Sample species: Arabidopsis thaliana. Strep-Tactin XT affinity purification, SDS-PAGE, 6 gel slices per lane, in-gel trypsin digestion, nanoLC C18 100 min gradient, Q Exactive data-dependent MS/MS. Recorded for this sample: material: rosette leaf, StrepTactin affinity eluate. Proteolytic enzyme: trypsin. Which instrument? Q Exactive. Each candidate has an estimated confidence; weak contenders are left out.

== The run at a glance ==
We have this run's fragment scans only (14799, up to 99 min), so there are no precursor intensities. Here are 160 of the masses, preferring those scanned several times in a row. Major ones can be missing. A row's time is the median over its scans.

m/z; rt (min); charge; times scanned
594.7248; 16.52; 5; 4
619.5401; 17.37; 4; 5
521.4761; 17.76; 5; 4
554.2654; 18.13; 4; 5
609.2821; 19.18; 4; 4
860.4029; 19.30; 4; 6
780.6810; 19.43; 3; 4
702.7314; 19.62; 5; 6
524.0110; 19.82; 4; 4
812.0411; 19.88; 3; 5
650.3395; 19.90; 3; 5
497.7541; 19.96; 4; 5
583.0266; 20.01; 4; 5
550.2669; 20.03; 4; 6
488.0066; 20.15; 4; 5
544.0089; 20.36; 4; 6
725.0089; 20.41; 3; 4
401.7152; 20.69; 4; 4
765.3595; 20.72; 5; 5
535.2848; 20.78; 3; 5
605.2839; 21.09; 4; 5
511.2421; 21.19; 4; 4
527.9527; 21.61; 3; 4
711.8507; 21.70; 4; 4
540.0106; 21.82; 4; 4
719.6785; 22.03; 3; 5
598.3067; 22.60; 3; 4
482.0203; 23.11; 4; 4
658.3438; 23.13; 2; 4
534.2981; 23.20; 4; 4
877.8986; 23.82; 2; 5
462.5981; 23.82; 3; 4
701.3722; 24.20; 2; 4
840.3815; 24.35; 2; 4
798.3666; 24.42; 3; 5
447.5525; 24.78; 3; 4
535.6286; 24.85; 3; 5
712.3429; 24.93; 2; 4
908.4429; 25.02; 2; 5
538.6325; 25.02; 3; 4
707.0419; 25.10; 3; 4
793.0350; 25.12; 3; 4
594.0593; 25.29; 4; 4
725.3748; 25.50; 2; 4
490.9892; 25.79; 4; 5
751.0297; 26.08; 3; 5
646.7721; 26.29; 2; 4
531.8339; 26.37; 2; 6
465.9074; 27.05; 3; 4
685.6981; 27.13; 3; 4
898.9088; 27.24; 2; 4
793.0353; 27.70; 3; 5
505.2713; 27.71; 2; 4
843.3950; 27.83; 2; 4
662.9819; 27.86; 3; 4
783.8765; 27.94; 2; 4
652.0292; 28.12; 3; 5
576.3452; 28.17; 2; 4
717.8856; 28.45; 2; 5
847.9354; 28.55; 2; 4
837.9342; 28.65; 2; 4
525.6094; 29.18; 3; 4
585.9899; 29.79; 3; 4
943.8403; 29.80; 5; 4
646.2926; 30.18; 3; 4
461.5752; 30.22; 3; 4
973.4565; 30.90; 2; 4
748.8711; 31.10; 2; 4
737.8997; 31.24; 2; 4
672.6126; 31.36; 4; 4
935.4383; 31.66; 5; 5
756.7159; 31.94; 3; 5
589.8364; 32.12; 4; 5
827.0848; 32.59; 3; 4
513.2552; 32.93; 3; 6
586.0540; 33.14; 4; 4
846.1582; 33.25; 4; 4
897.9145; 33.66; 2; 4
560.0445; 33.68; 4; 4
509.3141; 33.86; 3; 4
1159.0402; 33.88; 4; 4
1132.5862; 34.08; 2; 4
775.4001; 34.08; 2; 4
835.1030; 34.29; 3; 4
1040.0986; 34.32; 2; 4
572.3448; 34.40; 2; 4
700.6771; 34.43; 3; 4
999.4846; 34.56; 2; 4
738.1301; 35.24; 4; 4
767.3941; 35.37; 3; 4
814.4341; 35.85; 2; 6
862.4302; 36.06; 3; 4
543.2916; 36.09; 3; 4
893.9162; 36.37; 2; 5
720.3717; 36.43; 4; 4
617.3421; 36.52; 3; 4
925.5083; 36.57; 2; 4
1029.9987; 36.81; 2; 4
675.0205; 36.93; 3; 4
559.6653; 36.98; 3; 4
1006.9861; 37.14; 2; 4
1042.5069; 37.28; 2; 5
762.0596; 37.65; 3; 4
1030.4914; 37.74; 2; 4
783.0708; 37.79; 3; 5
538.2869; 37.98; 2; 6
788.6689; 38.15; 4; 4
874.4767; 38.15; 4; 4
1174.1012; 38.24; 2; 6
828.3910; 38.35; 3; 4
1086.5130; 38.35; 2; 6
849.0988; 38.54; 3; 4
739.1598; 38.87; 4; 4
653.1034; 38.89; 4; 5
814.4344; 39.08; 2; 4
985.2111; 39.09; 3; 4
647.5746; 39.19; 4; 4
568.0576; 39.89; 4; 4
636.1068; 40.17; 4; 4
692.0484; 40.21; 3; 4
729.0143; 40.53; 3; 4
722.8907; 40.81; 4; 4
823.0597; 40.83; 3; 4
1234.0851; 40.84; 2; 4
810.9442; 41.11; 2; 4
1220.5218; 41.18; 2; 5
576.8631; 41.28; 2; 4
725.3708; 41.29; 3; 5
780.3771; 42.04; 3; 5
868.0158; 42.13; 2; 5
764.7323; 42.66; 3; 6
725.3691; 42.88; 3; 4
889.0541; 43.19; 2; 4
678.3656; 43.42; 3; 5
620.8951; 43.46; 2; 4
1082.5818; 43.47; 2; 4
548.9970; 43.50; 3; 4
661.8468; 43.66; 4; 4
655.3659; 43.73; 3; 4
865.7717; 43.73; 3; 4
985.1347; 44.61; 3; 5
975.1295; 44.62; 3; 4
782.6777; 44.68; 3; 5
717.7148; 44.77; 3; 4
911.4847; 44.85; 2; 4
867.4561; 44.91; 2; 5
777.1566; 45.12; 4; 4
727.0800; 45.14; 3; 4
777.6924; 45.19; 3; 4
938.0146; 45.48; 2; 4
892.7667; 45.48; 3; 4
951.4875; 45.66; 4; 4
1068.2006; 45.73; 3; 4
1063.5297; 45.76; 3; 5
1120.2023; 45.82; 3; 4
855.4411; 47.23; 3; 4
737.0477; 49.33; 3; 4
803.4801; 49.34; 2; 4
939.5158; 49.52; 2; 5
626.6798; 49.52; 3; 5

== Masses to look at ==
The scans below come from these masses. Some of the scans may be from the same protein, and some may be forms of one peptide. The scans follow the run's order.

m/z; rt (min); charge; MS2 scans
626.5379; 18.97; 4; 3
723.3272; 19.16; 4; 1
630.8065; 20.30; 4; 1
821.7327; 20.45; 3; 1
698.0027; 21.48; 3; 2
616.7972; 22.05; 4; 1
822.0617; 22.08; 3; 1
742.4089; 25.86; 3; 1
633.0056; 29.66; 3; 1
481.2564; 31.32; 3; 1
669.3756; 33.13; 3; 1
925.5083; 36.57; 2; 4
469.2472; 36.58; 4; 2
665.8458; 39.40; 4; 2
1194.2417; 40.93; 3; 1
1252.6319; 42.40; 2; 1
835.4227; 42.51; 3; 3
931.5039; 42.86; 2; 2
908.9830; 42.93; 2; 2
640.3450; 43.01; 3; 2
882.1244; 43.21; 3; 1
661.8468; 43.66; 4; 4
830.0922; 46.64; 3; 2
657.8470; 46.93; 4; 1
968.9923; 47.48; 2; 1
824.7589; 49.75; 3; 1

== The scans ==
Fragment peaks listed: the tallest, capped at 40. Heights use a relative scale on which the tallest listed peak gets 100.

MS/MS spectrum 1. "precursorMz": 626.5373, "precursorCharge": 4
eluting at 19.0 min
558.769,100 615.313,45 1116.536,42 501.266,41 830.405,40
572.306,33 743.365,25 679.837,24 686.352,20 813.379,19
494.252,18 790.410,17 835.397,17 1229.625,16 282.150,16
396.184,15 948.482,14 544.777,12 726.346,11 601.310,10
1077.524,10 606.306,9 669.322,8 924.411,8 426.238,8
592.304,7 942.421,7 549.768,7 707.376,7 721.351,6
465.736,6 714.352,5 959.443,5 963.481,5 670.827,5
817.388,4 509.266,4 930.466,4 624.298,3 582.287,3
Shortlist: unknown

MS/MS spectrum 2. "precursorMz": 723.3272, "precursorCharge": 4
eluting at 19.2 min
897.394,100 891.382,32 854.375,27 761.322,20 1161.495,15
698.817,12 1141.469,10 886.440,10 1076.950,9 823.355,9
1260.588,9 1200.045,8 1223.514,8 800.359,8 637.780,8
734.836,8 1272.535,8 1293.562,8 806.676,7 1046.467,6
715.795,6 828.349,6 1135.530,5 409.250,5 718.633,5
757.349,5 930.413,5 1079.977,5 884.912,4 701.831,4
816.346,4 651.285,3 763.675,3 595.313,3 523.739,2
Shortlist: no peptide assigned

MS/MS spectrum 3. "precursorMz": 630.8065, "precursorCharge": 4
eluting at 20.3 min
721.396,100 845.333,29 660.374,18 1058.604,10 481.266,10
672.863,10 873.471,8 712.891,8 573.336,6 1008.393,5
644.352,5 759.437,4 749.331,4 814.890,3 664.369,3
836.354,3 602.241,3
Shortlist:
1. DQKGGDEDYAPGTQK[+57.0215]NVSGEVIR (confidence 0.40)
From: At1g63610 (F24D7.19, Q9CAC8), if the peptide is right
Interpreted peaks: y13++ = 721.396, b8 = 845.333, y6 = 660.374, y9 = 1058.604, y13+++ = 481.266, y12++ = 672.863, y8 = 873.471, y13-NH3++ = 712.891, y5 = 573.336, b9 = 1008.393, y11++ = 644.352, y7 = 759.437

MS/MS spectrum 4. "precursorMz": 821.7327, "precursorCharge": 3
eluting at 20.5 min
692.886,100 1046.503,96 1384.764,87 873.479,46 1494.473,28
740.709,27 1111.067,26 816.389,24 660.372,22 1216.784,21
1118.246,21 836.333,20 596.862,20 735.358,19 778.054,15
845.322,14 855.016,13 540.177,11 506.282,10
Shortlist:
1. DQKGGDEDYAPGTQKNVSGEVIR (confidence 0.60)
From: At1g63610 (F24D7.19, Q9CAC8), if the peptide is right
Interpreted peaks: y13++ = 692.886, y20++ = 1046.503, y13 = 1384.764, y8 = 873.479, y21+++ = 740.709, y6 = 660.372, b8 = 845.322

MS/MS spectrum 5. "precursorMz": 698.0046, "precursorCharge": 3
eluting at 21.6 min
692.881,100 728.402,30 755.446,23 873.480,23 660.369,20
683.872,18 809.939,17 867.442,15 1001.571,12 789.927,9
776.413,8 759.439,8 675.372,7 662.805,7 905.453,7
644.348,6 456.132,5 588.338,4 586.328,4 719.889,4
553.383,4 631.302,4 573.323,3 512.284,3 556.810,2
Shortlist:
1. GGDEDYAPGTQKNVSGEVIR (confidence 0.90)
From: At1g63610 (F24D7.19, Q9CAC8)
Interpreted peaks: y13++ = 692.881, y14++ = 728.402, y8 = 873.480, y6 = 660.369, y13-H2O++ = 683.872, y15++ = 809.939, y16++ = 867.442, y9 = 1001.571, y7 = 759.439, y12++ = 644.348, b5-H2O = 456.132, y14-NH3++ = 719.889, PGTQK internal = 512.284, y10-NH3++ = 556.810

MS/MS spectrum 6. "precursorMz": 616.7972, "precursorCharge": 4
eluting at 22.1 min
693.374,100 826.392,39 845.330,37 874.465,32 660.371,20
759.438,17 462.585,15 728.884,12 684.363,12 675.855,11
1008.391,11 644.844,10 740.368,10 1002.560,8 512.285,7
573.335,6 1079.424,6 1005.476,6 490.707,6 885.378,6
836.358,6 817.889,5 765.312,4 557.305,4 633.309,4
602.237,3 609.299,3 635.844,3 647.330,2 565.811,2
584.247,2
Shortlist:
1. DQKGGDEDYAPGTQKN[+0.9840]VSGEVIR (confidence 0.90)
From: At1g63610 (F24D7.19, Q9CAC8)
Interpreted peaks: y13++ = 693.374, b8 = 845.330, y8 = 874.465, y6 = 660.371, y7 = 759.438, y13+++ = 462.585, y13-H2O++ = 684.363, b9 = 1008.391, y12++ = 644.844, y9 = 1002.560, PGTQK internal = 512.285, y5 = 573.335, b10 = 1079.424, y10-NH3++ = 557.305, y12-H2O++ = 635.844, y10++ = 565.811

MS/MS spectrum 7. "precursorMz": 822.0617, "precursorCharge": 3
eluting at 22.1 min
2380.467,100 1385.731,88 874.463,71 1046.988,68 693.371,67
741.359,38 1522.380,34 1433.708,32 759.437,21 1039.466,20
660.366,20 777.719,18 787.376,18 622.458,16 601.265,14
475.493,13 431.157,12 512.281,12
The same neutral mass as scan 6, at another charge and at about the same time. Shared peaks include that scan's y6, y7, y8 and y13++.
Shortlist:
1. DQKGGDEDYAPGTQKN[+0.9840]VSGEVIR (confidence 0.90)
From: At1g63610 (F24D7.19, Q9CAC8)
Interpreted peaks: y13 = 1385.731, y8 = 874.463, y20++ = 1046.988, y13++ = 693.371, y7 = 759.437, b20++ = 1039.466, y6 = 660.366, b6 = 601.265, PGTQK internal = 512.281

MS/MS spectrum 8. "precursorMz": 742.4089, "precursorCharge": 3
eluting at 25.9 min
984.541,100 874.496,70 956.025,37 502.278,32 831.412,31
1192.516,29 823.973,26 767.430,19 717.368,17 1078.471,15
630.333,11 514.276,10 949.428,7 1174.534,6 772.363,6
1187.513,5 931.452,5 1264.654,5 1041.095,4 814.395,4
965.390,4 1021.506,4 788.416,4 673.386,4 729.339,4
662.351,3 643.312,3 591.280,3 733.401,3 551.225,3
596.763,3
Shortlist:
1. SGLGYTIIRPGPLKEEPGGQR (confidence 0.99)
From: Protein HIGH CHLOROPHYLL FLUORESCENCE PHENOTYPE 173, chloroplastic (HCF173, Q8W4D6)
Interpreted peaks: y18++ = 984.541, y16++ = 874.496, y17++ = 956.025, y15++ = 823.973, y14++ = 767.430, y5 = 514.276, y7 = 772.363, y12 = 1264.654, y19++ = 1041.095, y6 = 643.312

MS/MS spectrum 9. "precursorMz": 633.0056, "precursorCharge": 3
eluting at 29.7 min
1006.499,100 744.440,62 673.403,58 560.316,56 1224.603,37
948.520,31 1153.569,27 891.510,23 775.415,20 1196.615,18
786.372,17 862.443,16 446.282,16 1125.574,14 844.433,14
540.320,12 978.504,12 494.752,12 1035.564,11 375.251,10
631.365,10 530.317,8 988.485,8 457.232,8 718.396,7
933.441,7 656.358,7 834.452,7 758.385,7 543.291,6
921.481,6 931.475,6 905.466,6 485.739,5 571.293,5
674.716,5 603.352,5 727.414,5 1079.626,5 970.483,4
Shortlist:
1. RPYLTSGSSGFALNAISR (confidence 0.99)
From: AB hydrolase-1 domain-containing protein (AXX17_At4g14470, A0A178UU19)
Interpreted peaks: b10 = 1006.499, y7 = 744.440, y6 = 673.403, y5 = 560.316, b12 = 1224.603, y9 = 948.520, b11 = 1153.569, y8 = 891.510, b7 = 775.415, a12 = 1196.615, b8 = 862.443, y4 = 446.282, a11 = 1125.574, b8-H2O = 844.433, a10 = 978.504, b10-H2O++ = 494.752, y10 = 1035.564, b5 = 631.365, b4 = 530.317, b10-H2O = 988.485, b6 = 718.396, a8 = 834.452, b7-NH3 = 758.385, y5-NH3 = 543.291, b9-H2O = 931.475, y7-NH3 = 727.414

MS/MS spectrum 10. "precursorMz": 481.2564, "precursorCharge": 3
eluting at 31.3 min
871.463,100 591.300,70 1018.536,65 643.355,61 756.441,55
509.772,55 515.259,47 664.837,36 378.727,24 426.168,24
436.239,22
Shortlist:
1. LFYFDLKENPR (confidence 0.99)
From: Transcription factor Pur-alpha 1 (PURA1, Q9SKZ1)
Interpreted peaks: y7 = 871.463, y9++ = 591.300, y8 = 1018.536, y5 = 643.355, y6 = 756.441, y8++ = 509.772, y4 = 515.259, y10++ = 664.837, y6++ = 378.727, YFD internal = 426.168, y7++ = 436.239

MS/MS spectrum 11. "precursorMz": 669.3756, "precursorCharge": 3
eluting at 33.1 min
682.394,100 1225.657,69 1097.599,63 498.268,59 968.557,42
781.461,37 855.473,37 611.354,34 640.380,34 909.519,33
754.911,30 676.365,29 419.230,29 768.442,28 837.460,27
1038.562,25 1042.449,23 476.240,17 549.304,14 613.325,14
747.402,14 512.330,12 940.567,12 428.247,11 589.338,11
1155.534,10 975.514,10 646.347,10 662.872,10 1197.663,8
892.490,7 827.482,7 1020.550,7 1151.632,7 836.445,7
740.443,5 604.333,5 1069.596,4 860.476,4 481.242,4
Shortlist:
1. RLELQQSLEQVALPEPR (confidence 0.99)
From: At1g63610 (F24D7.19, Q9CAC8)
Interpreted peaks: y6 = 682.394, b10 = 1225.657, b9 = 1097.599, y4 = 498.268, b8 = 968.557, y7 = 781.461, b7 = 855.473, y5 = 611.354, b5 = 640.380, y8 = 909.519, b7-H2O++ = 419.230, b6 = 768.442, b7-H2O = 837.460, y9 = 1038.562, b9++ = 549.304, a8 = 940.567, b11++ = 662.872, a10 = 1197.663, y8-NH3 = 892.490, a7 = 827.482, y9-H2O = 1020.550, a6 = 740.443, b10-H2O++ = 604.333, y4-NH3 = 481.242

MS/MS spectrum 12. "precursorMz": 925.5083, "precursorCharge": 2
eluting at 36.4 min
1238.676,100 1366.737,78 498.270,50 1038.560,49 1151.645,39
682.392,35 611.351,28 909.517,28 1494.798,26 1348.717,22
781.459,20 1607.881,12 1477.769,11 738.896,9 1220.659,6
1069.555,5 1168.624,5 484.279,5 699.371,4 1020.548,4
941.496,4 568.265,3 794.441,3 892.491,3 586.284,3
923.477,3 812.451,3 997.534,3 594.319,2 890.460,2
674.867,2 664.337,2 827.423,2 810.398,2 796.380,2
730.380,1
Relative to scan 11, the neutral mass is about 156.10 Da lighter. The peaks in common include scan 11's y4, y5, y6, y7, y8 and y9. Moved by the same mass: that scan's b5 to 484.279 (b4 here), b7 to 699.371 (b6 here), b8 to 812.451 (b7 here), b9 to 941.496 (b8 here), b10 to 1069.555 (b9 here).
Shortlist:
1. LELQQSLEQVALPEPR (confidence 0.99)
From: At1g63610 (F24D7.19, Q9CAC8)
Interpreted peaks: y11 = 1238.676, y12 = 1366.737, y4 = 498.270, y9 = 1038.560, y10 = 1151.645, y6 = 682.392, y5 = 611.351, y8 = 909.517, y13 = 1494.798, y12-H2O = 1348.717, y7 = 781.459, y14 = 1607.881, y13-NH3 = 1477.769, y13-H2O++ = 738.896, y11-H2O = 1220.659, b9 = 1069.555, b10 = 1168.624, b4 = 484.279, b6 = 699.371, y9-H2O = 1020.548, b8 = 941.496, b7-H2O = 794.441, y8-NH3 = 892.491, b8-H2O = 923.477, b7 = 812.451, y12-H2O++ = 674.867

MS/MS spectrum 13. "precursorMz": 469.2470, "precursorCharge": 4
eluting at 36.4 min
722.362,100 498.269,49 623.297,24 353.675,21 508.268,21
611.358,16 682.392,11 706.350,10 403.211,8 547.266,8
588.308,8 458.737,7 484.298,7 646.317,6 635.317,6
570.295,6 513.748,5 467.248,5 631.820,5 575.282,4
Shortlist:
1. LELQQSLEQVALPEPR with an aluminium ion in place of three protons (+23.958 Da) (unlocalised) (confidence 0.40)
From: At1g63610 (F24D7.19, Q9CAC8), if the peptide is right
Interpreted peaks: y11-NH3++ = 623.297, y6++ = 353.675, y6 = 706.350, y7++ = 403.211, y10++ = 588.308, y5 = 635.317, y8++ = 467.248, y11++ = 631.820

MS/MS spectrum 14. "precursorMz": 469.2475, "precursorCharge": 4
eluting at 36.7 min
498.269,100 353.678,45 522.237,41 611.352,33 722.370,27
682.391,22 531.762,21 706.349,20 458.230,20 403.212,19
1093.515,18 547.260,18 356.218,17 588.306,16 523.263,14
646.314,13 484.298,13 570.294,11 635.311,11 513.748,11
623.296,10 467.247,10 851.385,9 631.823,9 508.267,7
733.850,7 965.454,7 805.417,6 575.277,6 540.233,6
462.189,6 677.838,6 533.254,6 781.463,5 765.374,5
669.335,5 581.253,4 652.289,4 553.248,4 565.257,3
Relative to scan 12, this peptide measures about 23.96 Da heavier. Shared peaks include scan 12's y4, y5, y6 and y7. Moved by the same mass: that scan's b8 to 965.454, b9 to 1093.515.
Shortlist:
1. LELQQSLEQVALPEPR with an aluminium ion in place of three protons (+23.958 Da) (unlocalised) (confidence 0.90)
From: At1g63610 (F24D7.19, Q9CAC8)
Interpreted peaks: y4 = 498.269, y5 = 611.352, y6 = 682.391, y9++ = 531.762, b9 = 1093.515, b3 = 356.218, y10++ = 588.306, b4-NH3 = 467.247, y11++ = 631.823, b8 = 965.454, y7 = 781.463

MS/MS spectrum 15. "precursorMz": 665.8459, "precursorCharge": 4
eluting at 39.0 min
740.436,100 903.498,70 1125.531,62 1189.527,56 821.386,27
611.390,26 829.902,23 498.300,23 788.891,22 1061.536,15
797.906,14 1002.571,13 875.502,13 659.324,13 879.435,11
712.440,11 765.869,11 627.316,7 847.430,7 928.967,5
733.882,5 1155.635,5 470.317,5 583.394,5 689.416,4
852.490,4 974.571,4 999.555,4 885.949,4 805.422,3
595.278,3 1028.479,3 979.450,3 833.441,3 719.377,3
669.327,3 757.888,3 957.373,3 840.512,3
Shortlist:
1. RDILLEYVQNVKPEFM[+15.9949]EM[+15.9949]FVK (confidence 0.90)
From: At1g63610 (F24D7.19, Q9CAC8)
Interpreted peaks: b6 = 740.436, b7 = 903.498, b18-H2O++ = 1125.531, y9 = 1189.527, y13-NH3++ = 821.386, b5 = 611.390, y13++ = 829.902, b4 = 498.300, y13-CH4SO++ = 797.906, b8 = 1002.571, a7 = 875.502, y10++ = 659.324, y14++ = 879.435, a6 = 712.440, y12++ = 765.869, y10-CH4SO++ = 627.316, a5 = 583.394, a8 = 974.571, y9++ = 595.278, y8-CH4SO = 1028.479, y5 = 669.327

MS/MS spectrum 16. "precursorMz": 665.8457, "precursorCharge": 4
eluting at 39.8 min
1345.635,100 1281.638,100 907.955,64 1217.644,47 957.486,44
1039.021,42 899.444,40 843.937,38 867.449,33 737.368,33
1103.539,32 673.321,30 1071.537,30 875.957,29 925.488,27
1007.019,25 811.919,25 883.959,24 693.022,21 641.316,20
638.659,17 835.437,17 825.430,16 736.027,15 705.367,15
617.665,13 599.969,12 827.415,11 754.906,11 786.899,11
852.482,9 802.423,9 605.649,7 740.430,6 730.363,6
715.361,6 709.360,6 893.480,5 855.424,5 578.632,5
Shortlist:
1. DILLEYVQNVKPEFM[+15.9949]EM[+15.9949]FVKR (confidence 0.90)
From: At1g63610 (F24D7.19, Q9CAC8)
Interpreted peaks: y10 = 1345.635, y10-CH4SO = 1281.638, y14++ = 907.955, y15++ = 957.486, y16++ = 1039.021, y14-NH3++ = 899.444, y13++ = 843.937, y11++ = 737.368, y17++ = 1103.539, y10++ = 673.321, b9-NH3 = 1071.537, y14-CH4SO++ = 875.957, y15-CH4SO++ = 925.488, y16-CH4SO++ = 1007.019, y16+++ = 693.022, y15+++ = 638.659, y6 = 825.430, y17+++ = 736.027, y11-CH4SO++ = 705.367, y12-CH4SO++ = 754.906, y12++ = 786.899

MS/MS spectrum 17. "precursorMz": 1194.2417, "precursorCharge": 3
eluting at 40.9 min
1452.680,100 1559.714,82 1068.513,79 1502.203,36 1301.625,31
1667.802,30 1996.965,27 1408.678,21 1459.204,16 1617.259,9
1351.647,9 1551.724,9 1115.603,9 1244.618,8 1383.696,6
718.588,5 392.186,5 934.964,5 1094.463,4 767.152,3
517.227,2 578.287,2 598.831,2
Shortlist:
1. SVYIDSTNVDDYLVESISKPATDPNAGEVYYR (confidence 0.60)
From: Alpha/beta-Hydrolases superfamily protein (C7A10.830, O23227), if the peptide is right
Interpreted peaks: y13 = 1452.680, y28++ = 1559.714, y9 = 1068.513, y27++ = 1502.203, y23++ = 1301.625, y15 = 1667.802, y18 = 1996.965, b5 = 578.287

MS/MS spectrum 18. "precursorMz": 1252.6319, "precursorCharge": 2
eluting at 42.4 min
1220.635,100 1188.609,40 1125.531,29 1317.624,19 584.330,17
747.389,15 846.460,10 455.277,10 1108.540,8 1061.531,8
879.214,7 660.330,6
Compared with scan 15, this peptide measures about 156.11 Da lighter. Shifted by that mass: scan 15's b6 to 584.330 (b5 here), b7 to 747.389 (b6 here), b8 to 846.460 (b7 here).
Shortlist:
1. DILLEYVQNVKPEFM[+15.9949]EM[+15.9949]FVK (confidence 0.60)
From: At1g63610 (F24D7.19, Q9CAC8), if the peptide is right
Interpreted peaks: p-CH4SO++ = 1220.635, y9-CH4SO = 1125.531, y10 = 1317.624, b5 = 584.330, b6 = 747.389, b7 = 846.460

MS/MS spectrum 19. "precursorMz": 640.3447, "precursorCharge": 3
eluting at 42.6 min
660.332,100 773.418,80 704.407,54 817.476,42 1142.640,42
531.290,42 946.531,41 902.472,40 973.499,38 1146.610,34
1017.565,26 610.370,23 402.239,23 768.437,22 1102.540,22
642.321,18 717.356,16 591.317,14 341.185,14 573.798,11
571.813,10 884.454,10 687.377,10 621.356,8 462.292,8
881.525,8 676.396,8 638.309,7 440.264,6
Shortlist:
1. K[+57.0215]YIELLEAEIEELNR (confidence 0.45)
2. KYIE[+57.0215]LLEAEIEELNR (confidence 0.15)
3. [+57.0215]-KYIELLEAEIEELNR (confidence 0.05)
Localization is not certain.
From: At1g63610 (F24D7.19, Q9CAC8), if the peptide is right
Interpreted peaks, assuming the first: y5 = 660.332, y6 = 773.418, b5 = 704.407, b6 = 817.476, y4 = 531.290, b7 = 946.531, y7 = 902.472, y8 = 973.499, b9 = 1146.610, b8 = 1017.565, y9 = 1102.540, y5-H2O = 642.321, b4 = 591.317, y7-H2O = 884.454, b5-NH3 = 687.377

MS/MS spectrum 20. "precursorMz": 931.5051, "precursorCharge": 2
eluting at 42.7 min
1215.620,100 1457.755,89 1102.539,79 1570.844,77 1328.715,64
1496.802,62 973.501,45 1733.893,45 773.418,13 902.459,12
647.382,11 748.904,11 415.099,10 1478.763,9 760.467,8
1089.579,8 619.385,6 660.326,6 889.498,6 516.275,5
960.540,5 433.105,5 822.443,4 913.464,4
Shortlist:
1. KYIELLEAEIEELNR (confidence 0.99)
From: At1g63610 (F24D7.19, Q9CAC8)
Interpreted peaks: y10 = 1215.620, y12 = 1457.755, y9 = 1102.539, y13 = 1570.844, y11 = 1328.715, y8 = 973.501, y14 = 1733.893, y6 = 773.418, y7 = 902.459, b5 = 647.382, b6 = 760.467, b9 = 1089.579, a5 = 619.385, y5 = 660.326, b7 = 889.498, b4-H2O = 516.275, b8 = 960.540

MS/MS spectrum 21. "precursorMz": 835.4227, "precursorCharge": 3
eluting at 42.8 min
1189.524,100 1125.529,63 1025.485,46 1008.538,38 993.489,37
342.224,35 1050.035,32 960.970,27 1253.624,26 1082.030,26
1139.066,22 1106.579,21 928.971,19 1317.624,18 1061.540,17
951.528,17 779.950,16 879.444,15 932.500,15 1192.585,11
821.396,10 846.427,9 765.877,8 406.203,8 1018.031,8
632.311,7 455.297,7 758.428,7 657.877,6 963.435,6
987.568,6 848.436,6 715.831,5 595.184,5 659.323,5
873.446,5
Compared with scan 16, the neutral mass is about 156.11 Da lighter. Shifted by that mass, divided by the ion's charge: scan 16's y10 to 1189.524 (y9 here), y11++ to 659.323 (y10++ here), y13++ to 765.877 (y12++ here), y15++ to 879.444 (y14++ here), y16++ to 960.970 (y15++ here).
Shortlist:
1. DILLEYVQNVKPEFM[+15.9949]EM[+15.9949]FVK (confidence 0.90)
From: At1g63610 (F24D7.19, Q9CAC8)
Interpreted peaks: y9 = 1189.524, y9-CH4SO = 1125.529, y16++ = 1025.485, y16-CH4SO++ = 993.489, y17-CH4SO++ = 1050.035, y15++ = 960.970, y10-CH4SO = 1253.624, y17++ = 1082.030, y15-CH4SO++ = 928.971, y10 = 1317.624, y14++ = 879.444, y13-NH3++ = 821.396, y12++ = 765.877, y7 = 963.435, y10++ = 659.323

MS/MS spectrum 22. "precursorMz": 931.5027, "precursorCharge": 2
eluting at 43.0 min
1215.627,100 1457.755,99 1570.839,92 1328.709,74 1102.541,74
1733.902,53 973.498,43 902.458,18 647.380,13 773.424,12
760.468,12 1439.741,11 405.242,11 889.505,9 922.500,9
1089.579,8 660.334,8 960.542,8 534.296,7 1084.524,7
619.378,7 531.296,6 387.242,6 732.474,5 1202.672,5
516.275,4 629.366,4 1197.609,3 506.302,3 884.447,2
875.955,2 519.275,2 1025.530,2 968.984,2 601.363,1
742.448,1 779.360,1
Same precursor as scan 20 and at about the same time. The peaks in common include scan 20's y7, y8, y9, y10, y11, y12, y13 and y14.
Shortlist:
1. KYIELLEAEIEELNR (confidence 0.99)
From: At1g63610 (F24D7.19, Q9CAC8)
Interpreted peaks: y10 = 1215.627, y12 = 1457.755, y13 = 1570.839, y11 = 1328.709, y9 = 1102.541, y14 = 1733.902, y8 = 973.498, y7 = 902.458, b5 = 647.380, y6 = 773.424, b6 = 760.468, y12-H2O = 1439.741, b7 = 889.505, p-H2O++ = 922.500, b9 = 1089.579, y5 = 660.334, b8 = 960.542, b4 = 534.296, y9-H2O = 1084.524, y4 = 531.296, b3-H2O = 387.242, b10 = 1202.672, b5-H2O = 629.366, y10-H2O = 1197.609, a4 = 506.302, y7-H2O = 884.447, b6-H2O = 742.448

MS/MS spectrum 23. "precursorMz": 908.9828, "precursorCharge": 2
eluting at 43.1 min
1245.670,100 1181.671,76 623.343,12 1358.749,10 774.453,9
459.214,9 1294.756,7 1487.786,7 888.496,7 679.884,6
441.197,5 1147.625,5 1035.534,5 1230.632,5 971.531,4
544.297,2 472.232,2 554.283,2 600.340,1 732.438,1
Shortlist:
1. ESIELPLM[+15.9949]NPELFLR (confidence 0.90)
From: 26S proteasome regulatory subunit 10B homolog A (RPT4A, Q9SEI3) (or a close relative)
Interpreted peaks: y10 = 1245.670, y10-CH4SO = 1181.671, y10++ = 623.343, y11 = 1358.749, y6 = 774.453, b4 = 459.214, y11-CH4SO = 1294.756, y12 = 1487.786, y7 = 888.496, y11++ = 679.884, b4-H2O = 441.197, y8 = 1035.534, y8-CH4SO = 971.531, b5-H2O = 554.283, PELFL internal = 600.340

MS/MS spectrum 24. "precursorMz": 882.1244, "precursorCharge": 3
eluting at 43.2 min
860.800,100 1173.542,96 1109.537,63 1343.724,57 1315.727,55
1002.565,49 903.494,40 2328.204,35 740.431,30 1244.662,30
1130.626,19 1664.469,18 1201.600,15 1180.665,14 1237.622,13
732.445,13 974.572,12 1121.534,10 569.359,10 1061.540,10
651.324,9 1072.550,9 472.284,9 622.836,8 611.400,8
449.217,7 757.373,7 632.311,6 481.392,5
Compared with scan 15, this peptide measures about 16.00 Da lighter. The peaks in common include scan 15's b6, b7 and b8. Shifted by that mass, divided by the ion's charge: scan 15's y9 to 1173.542, y10++ to 651.324.
Shortlist:
1. RDILLEYVQNVKPEFM[+15.9949]EMFVK (confidence 0.50)
2. RDILLEYVQNVKPEFMEM[+15.9949]FVK (confidence 0.40)
Localization is not certain.
From: At1g63610 (F24D7.19, Q9CAC8)
Interpreted peaks, assuming the first: y9 = 1173.542, y9-CH4SO = 1109.537, b11 = 1343.724, b8 = 1002.565, b7 = 903.494, b6 = 740.431, b10 = 1244.662, b9 = 1130.626, a8 = 974.572, y10++ = 651.324, b10++ = 622.836

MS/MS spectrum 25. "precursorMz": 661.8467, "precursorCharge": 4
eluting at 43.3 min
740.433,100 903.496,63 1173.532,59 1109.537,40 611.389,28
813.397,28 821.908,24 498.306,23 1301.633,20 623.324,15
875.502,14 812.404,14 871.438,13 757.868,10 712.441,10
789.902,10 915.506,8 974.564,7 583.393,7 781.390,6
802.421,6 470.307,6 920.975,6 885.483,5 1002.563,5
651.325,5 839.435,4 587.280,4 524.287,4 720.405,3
Compared with scan 15, the neutral mass is about 16.00 Da lighter. The peaks in common include scan 15's b4, b5, b6, b7 and b8. Shifted by that mass, divided by the ion's charge: that scan's y9 to 1173.532, y9++ to 587.280, y10++ to 651.325, y12++ to 757.868, y13++ to 821.908.
Shortlist:
1. RDILLEYVQNVKPEFM[+15.9949]EMFVK (confidence 0.65)
2. RDILLEYVQNVKPEFMEM[+15.9949]FVK (confidence 0.25)
Localization is not certain.
From: At1g63610 (F24D7.19, Q9CAC8)
Interpreted peaks, assuming the first: b6 = 740.433, b7 = 903.496, y9 = 1173.532, y9-CH4SO = 1109.537, b5 = 611.389, y13-NH3++ = 813.397, y13++ = 821.908, b4 = 498.306, y10 = 1301.633, a7 = 875.502, y14++ = 871.438, y12++ = 757.868, a6 = 712.441, y13-CH4SO++ = 789.902, a8 = 974.564, a5 = 583.393, a4 = 470.307, b7-H2O = 885.483, b8 = 1002.563, y10++ = 651.325, y14-CH4SO++ = 839.435, y9++ = 587.280, y4 = 524.287

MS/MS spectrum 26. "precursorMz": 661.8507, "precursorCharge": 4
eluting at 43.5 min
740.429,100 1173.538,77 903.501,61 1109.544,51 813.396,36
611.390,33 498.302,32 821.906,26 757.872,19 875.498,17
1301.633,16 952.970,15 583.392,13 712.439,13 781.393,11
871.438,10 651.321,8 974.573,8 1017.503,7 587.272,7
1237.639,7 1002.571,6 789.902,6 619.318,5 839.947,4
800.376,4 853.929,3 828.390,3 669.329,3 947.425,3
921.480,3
Against scan 15, this peptide measures about 15.98 Da lighter. The peaks in common include that scan's b4, b5, b6, b7, b8 and y5. Moved by the same mass, divided by the ion's charge: scan 15's y9 to 1173.538, y10++ to 651.321, y12++ to 757.872, y13++ to 821.906, y14++ to 871.438.
Shortlist:
1. RDILLEYVQNVKPEFMEM[+15.9949]FVK (confidence 0.85)
2. RDILLEYVQNVKPEFM[+15.9949]EMFVK (confidence 0.05)
Localization is not certain.
From: At1g63610 (F24D7.19, Q9CAC8)
Interpreted peaks, assuming the first: b6 = 740.429, y9 = 1173.538, b7 = 903.501, y9-CH4SO = 1109.544, y13-NH3++ = 813.396, b5 = 611.390, b4 = 498.302, y13++ = 821.906, y12++ = 757.872, a7 = 875.498, y10 = 1301.633, y15++ = 952.970, a5 = 583.392, a6 = 712.439, y14++ = 871.438, y10++ = 651.321, a8 = 974.573, y16++ = 1017.503, y9++ = 587.272, y10-CH4SO = 1237.639, b8 = 1002.571, y13-CH4SO++ = 789.902, y10-CH4SO++ = 619.318, y6 = 800.376, y5 = 669.329, y7 = 947.425

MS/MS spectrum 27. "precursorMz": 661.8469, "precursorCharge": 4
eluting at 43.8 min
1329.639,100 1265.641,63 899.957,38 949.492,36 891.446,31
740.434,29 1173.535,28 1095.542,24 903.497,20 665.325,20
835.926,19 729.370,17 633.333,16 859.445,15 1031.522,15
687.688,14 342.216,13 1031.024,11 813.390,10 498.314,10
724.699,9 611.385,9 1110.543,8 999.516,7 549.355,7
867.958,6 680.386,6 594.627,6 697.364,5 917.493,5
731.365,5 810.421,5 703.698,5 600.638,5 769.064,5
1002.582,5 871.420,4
Relative to scan 16, the neutral mass is about 16.00 Da lighter. Shifted by that mass, divided by the ion's charge: that scan's y10 to 1329.639, y10++ to 665.325, y11++ to 729.370, y13++ to 835.926, y14++ to 899.957.
Shortlist:
1. DILLEYVQNVKPEFM[+15.9949]EMFVKR (confidence 0.75)
2. DILLEYVQNVKPEFMEM[+15.9949]FVKR (confidence 0.15)
Localization is not certain.
From: At1g63610 (F24D7.19, Q9CAC8)
Interpreted peaks, assuming the first: y10 = 1329.639, y10-CH4SO = 1265.641, y14++ = 899.957, y15++ = 949.492, y14-NH3++ = 891.446, y17++ = 1095.542, y10++ = 665.325, y13++ = 835.926, y11++ = 729.370, y15+++ = 633.333, y16++ isotope = 1031.522, y16+++ = 687.688, NVK internal = 342.216, y16++ = 1031.024, y4 = 549.355, y14-CH4SO++ = 867.958, y15-CH4SO++ = 917.493

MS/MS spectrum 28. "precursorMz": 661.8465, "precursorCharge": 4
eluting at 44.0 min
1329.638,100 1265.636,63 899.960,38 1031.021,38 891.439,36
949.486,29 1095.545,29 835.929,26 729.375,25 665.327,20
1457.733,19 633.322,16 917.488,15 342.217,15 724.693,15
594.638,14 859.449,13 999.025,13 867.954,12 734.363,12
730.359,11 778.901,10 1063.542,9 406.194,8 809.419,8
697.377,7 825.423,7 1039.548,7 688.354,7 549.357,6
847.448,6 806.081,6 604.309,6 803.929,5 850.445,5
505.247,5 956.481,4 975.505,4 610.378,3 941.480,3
Relative to scan 16, this peptide measures about 16.00 Da lighter. The peaks in common include scan 16's y6. Moved by the same mass, divided by the ion's charge: that scan's y10 to 1329.638, y10++ to 665.327, y11++ to 729.375, y12++ to 778.901, y13++ to 835.929.
Shortlist:
1. DILLEYVQNVKPEFMEM[+15.9949]FVKR (confidence 0.80)
2. DILLEYVQNVKPEFM[+15.9949]EMFVKR (confidence 0.15)
Localization is not certain.
From: At1g63610 (F24D7.19, Q9CAC8)
Interpreted peaks, assuming the first: y10 = 1329.638, y10-CH4SO = 1265.636, y14++ = 899.960, y16++ = 1031.021, y14-NH3++ = 891.439, y15++ = 949.486, y17++ = 1095.545, y13++ = 835.929, y11++ = 729.375, y10++ = 665.327, y11 = 1457.733, y15+++ = 633.322, y15-CH4SO++ = 917.488, NVK internal = 342.217, y16-CH4SO++ = 999.025, y14-CH4SO++ = 867.954, y12++ = 778.901, y17-CH4SO++ = 1063.542, y6 = 825.423, y8-CH4SO = 1039.548, y4 = 549.357, y19+++ = 806.081, y13-CH4SO++ = 803.929, y7 = 956.481

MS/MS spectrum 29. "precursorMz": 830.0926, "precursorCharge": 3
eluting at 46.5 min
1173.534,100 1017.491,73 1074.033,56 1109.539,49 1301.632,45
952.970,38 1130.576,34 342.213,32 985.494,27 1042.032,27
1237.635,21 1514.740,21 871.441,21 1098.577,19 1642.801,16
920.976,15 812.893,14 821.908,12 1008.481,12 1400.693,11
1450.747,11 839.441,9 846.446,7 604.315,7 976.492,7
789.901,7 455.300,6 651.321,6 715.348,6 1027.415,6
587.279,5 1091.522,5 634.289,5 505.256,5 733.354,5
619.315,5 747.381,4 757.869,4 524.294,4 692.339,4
Compared with scan 21, this peptide measures about 15.99 Da lighter. Shifted by that mass, divided by the ion's charge: that scan's y9 to 1173.534, y10 to 1301.632, y10++ to 651.321, y12++ to 757.869, y14++ to 871.441.
Shortlist:
1. DILLEYVQNVKPEFM[+15.9949]EMFVK (confidence 0.85)
2. DILLEYVQNVKPEFMEM[+15.9949]FVK (confidence 0.10)
Localization is not certain.
From: At1g63610 (F24D7.19, Q9CAC8)
Interpreted peaks, assuming the first: y9 = 1173.534, y16++ = 1017.491, y17++ = 1074.033, y9-CH4SO = 1109.539, y10 = 1301.632, y15++ = 952.970, y18++ = 1130.576, NVK internal = 342.213, y16-CH4SO++ = 985.494, y17-CH4SO++ = 1042.032, y10-CH4SO = 1237.635, y12 = 1514.740, y14++ = 871.441, y18-CH4SO++ = 1098.577, y13 = 1642.801, y15-CH4SO++ = 920.976, y13-H2O++ = 812.893, y13++ = 821.908, y16-H2O++ = 1008.481, y11 = 1400.693, y12-CH4SO = 1450.747, y14-CH4SO++ = 839.441, y13-CH4SO++ = 789.901, y10++ = 651.321, y9++ = 587.279, y10-CH4SO++ = 619.315, b6 = 747.381, y12++ = 757.869, y4 = 524.294, y11-NH3++ = 692.339

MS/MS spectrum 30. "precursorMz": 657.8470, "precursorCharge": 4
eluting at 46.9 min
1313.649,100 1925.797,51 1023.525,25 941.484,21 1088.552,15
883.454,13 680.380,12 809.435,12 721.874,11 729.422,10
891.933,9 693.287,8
Shortlist:
1. DILLEYVQNVKPEFMEMFVKR (confidence 0.90)
From: At1g63610 (F24D7.19, Q9CAC8)
Interpreted peaks: y10 = 1313.649, y15++ = 941.484, b9 = 1088.552, y14-NH3++ = 883.454, y5 = 680.380, y6 = 809.435, y14++ = 891.933

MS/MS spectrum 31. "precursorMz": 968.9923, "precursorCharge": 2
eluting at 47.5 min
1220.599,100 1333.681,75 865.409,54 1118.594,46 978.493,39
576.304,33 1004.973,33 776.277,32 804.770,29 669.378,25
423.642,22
Shortlist:
1. TLM[+15.9949]ELLNQLDGFDNLGK (confidence 0.90)
From: 26S proteasome regulatory subunit 10B homolog A (RPT4A, Q9SEI3)
Interpreted peaks: y11 = 1220.599, y12 = 1333.681, y8 = 865.409, y9 = 978.493

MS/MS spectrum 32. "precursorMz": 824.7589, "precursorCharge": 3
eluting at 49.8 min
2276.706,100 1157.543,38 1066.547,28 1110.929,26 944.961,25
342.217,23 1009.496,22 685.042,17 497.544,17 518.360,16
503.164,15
Relative to scan 29, this peptide measures about 16.00 Da lighter. Shifted by that mass, divided by the ion's charge: that scan's y9 to 1157.543, y15++ to 944.961, y16++ to 1009.496.
Shortlist:
1. DILLEYVQNVKPEFMEMFVK (confidence 0.60)
From: At1g63610 (F24D7.19, Q9CAC8), if the peptide is right
Interpreted peaks: y9 = 1157.543, y15++ = 944.961, y16++ = 1009.496

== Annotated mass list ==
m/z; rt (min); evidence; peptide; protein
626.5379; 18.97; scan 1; unknown; -
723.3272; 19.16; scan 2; unknown; -
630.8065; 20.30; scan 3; DQKGGDEDYAPGTQK[+57.0215]NVSGEVIR (only a guess); F24D7.19, if the peptide is right
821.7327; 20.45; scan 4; DQKGGDEDYAPGTQKNVSGEVIR (uncertain); F24D7.19, if the peptide is right
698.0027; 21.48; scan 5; GGDEDYAPGTQKNVSGEVIR; F24D7.19
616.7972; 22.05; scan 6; DQKGGDEDYAPGTQKN[+0.9840]VSGEVIR; F24D7.19
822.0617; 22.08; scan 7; DQKGGDEDYAPGTQKN[+0.9840]VSGEVIR; F24D7.19
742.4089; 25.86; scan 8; SGLGYTIIRPGPLKEEPGGQR; HCF173
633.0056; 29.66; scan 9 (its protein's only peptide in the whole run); RPYLTSGSSGFALNAISR; AB hydrolase-1 domain-containing protein (A0A178UU19) (rests on one peptide)
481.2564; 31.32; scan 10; LFYFDLKENPR; PURA1
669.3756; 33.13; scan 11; RLELQQSLEQVALPEPR; F24D7.19
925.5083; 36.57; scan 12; LELQQSLEQVALPEPR; F24D7.19
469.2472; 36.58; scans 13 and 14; LELQQSLEQVALPEPR + an aluminium ion in place of three protons (+23.958 Da) (site open); F24D7.19
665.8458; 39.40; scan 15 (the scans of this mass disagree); RDILLEYVQNVKPEFM[+15.9949]EM[+15.9949]FVK; F24D7.19
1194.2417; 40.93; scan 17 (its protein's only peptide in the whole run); SVYIDSTNVDDYLVESISKPATDPNAGEVYYR (uncertain); C7A10.830, if the peptide is right (rests on one peptide)
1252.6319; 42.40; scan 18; DILLEYVQNVKPEFM[+15.9949]EM[+15.9949]FVK (uncertain); F24D7.19, if the peptide is right
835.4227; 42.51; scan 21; DILLEYVQNVKPEFM[+15.9949]EM[+15.9949]FVK; F24D7.19
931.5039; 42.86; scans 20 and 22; KYIELLEAEIEELNR; F24D7.19
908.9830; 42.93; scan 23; ESIELPLM[+15.9949]NPELFLR; RPT4A (or a close relative)
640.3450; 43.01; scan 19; K[+57.0215]YIELLEAEIEELNR (only a guess); F24D7.19, if the peptide is right
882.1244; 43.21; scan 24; RDILLEYVQNVKPEFM[+15.9949]EMFVK (site uncertain); F24D7.19
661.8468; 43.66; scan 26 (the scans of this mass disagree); RDILLEYVQNVKPEFMEM[+15.9949]FVK (site uncertain); F24D7.19
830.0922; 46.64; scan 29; DILLEYVQNVKPEFM[+15.9949]EMFVK (site uncertain); F24D7.19
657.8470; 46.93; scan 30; DILLEYVQNVKPEFMEMFVKR; F24D7.19
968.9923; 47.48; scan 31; TLM[+15.9949]ELLNQLDGFDNLGK; RPT4A
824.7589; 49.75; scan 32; DILLEYVQNVKPEFMEMFVK (uncertain); F24D7.19, if the peptide is right

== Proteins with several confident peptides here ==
- Scans 5, 6, 7, 11, 12, 14, 15, 16, 20, 21, 22, 24, 25, 26, 27, 28, 29 and 30: 8 peptides of At1g63610 (F24D7.19, Q9CAC8). These scans cover residues 86-107, 163-202 and 216-230 of its 340 residues. Scans 3, 4, 13, 18, 19 and 32 may belong here too.
- Scans 23 and 31: 2 peptides of 26S proteasome regulatory subunit 10B homolog A (RPT4A, Q9SEI3). These scans cover residues 153-167 and 262-278 of its 399 residues. 1 of the peptides could also come from a close relative.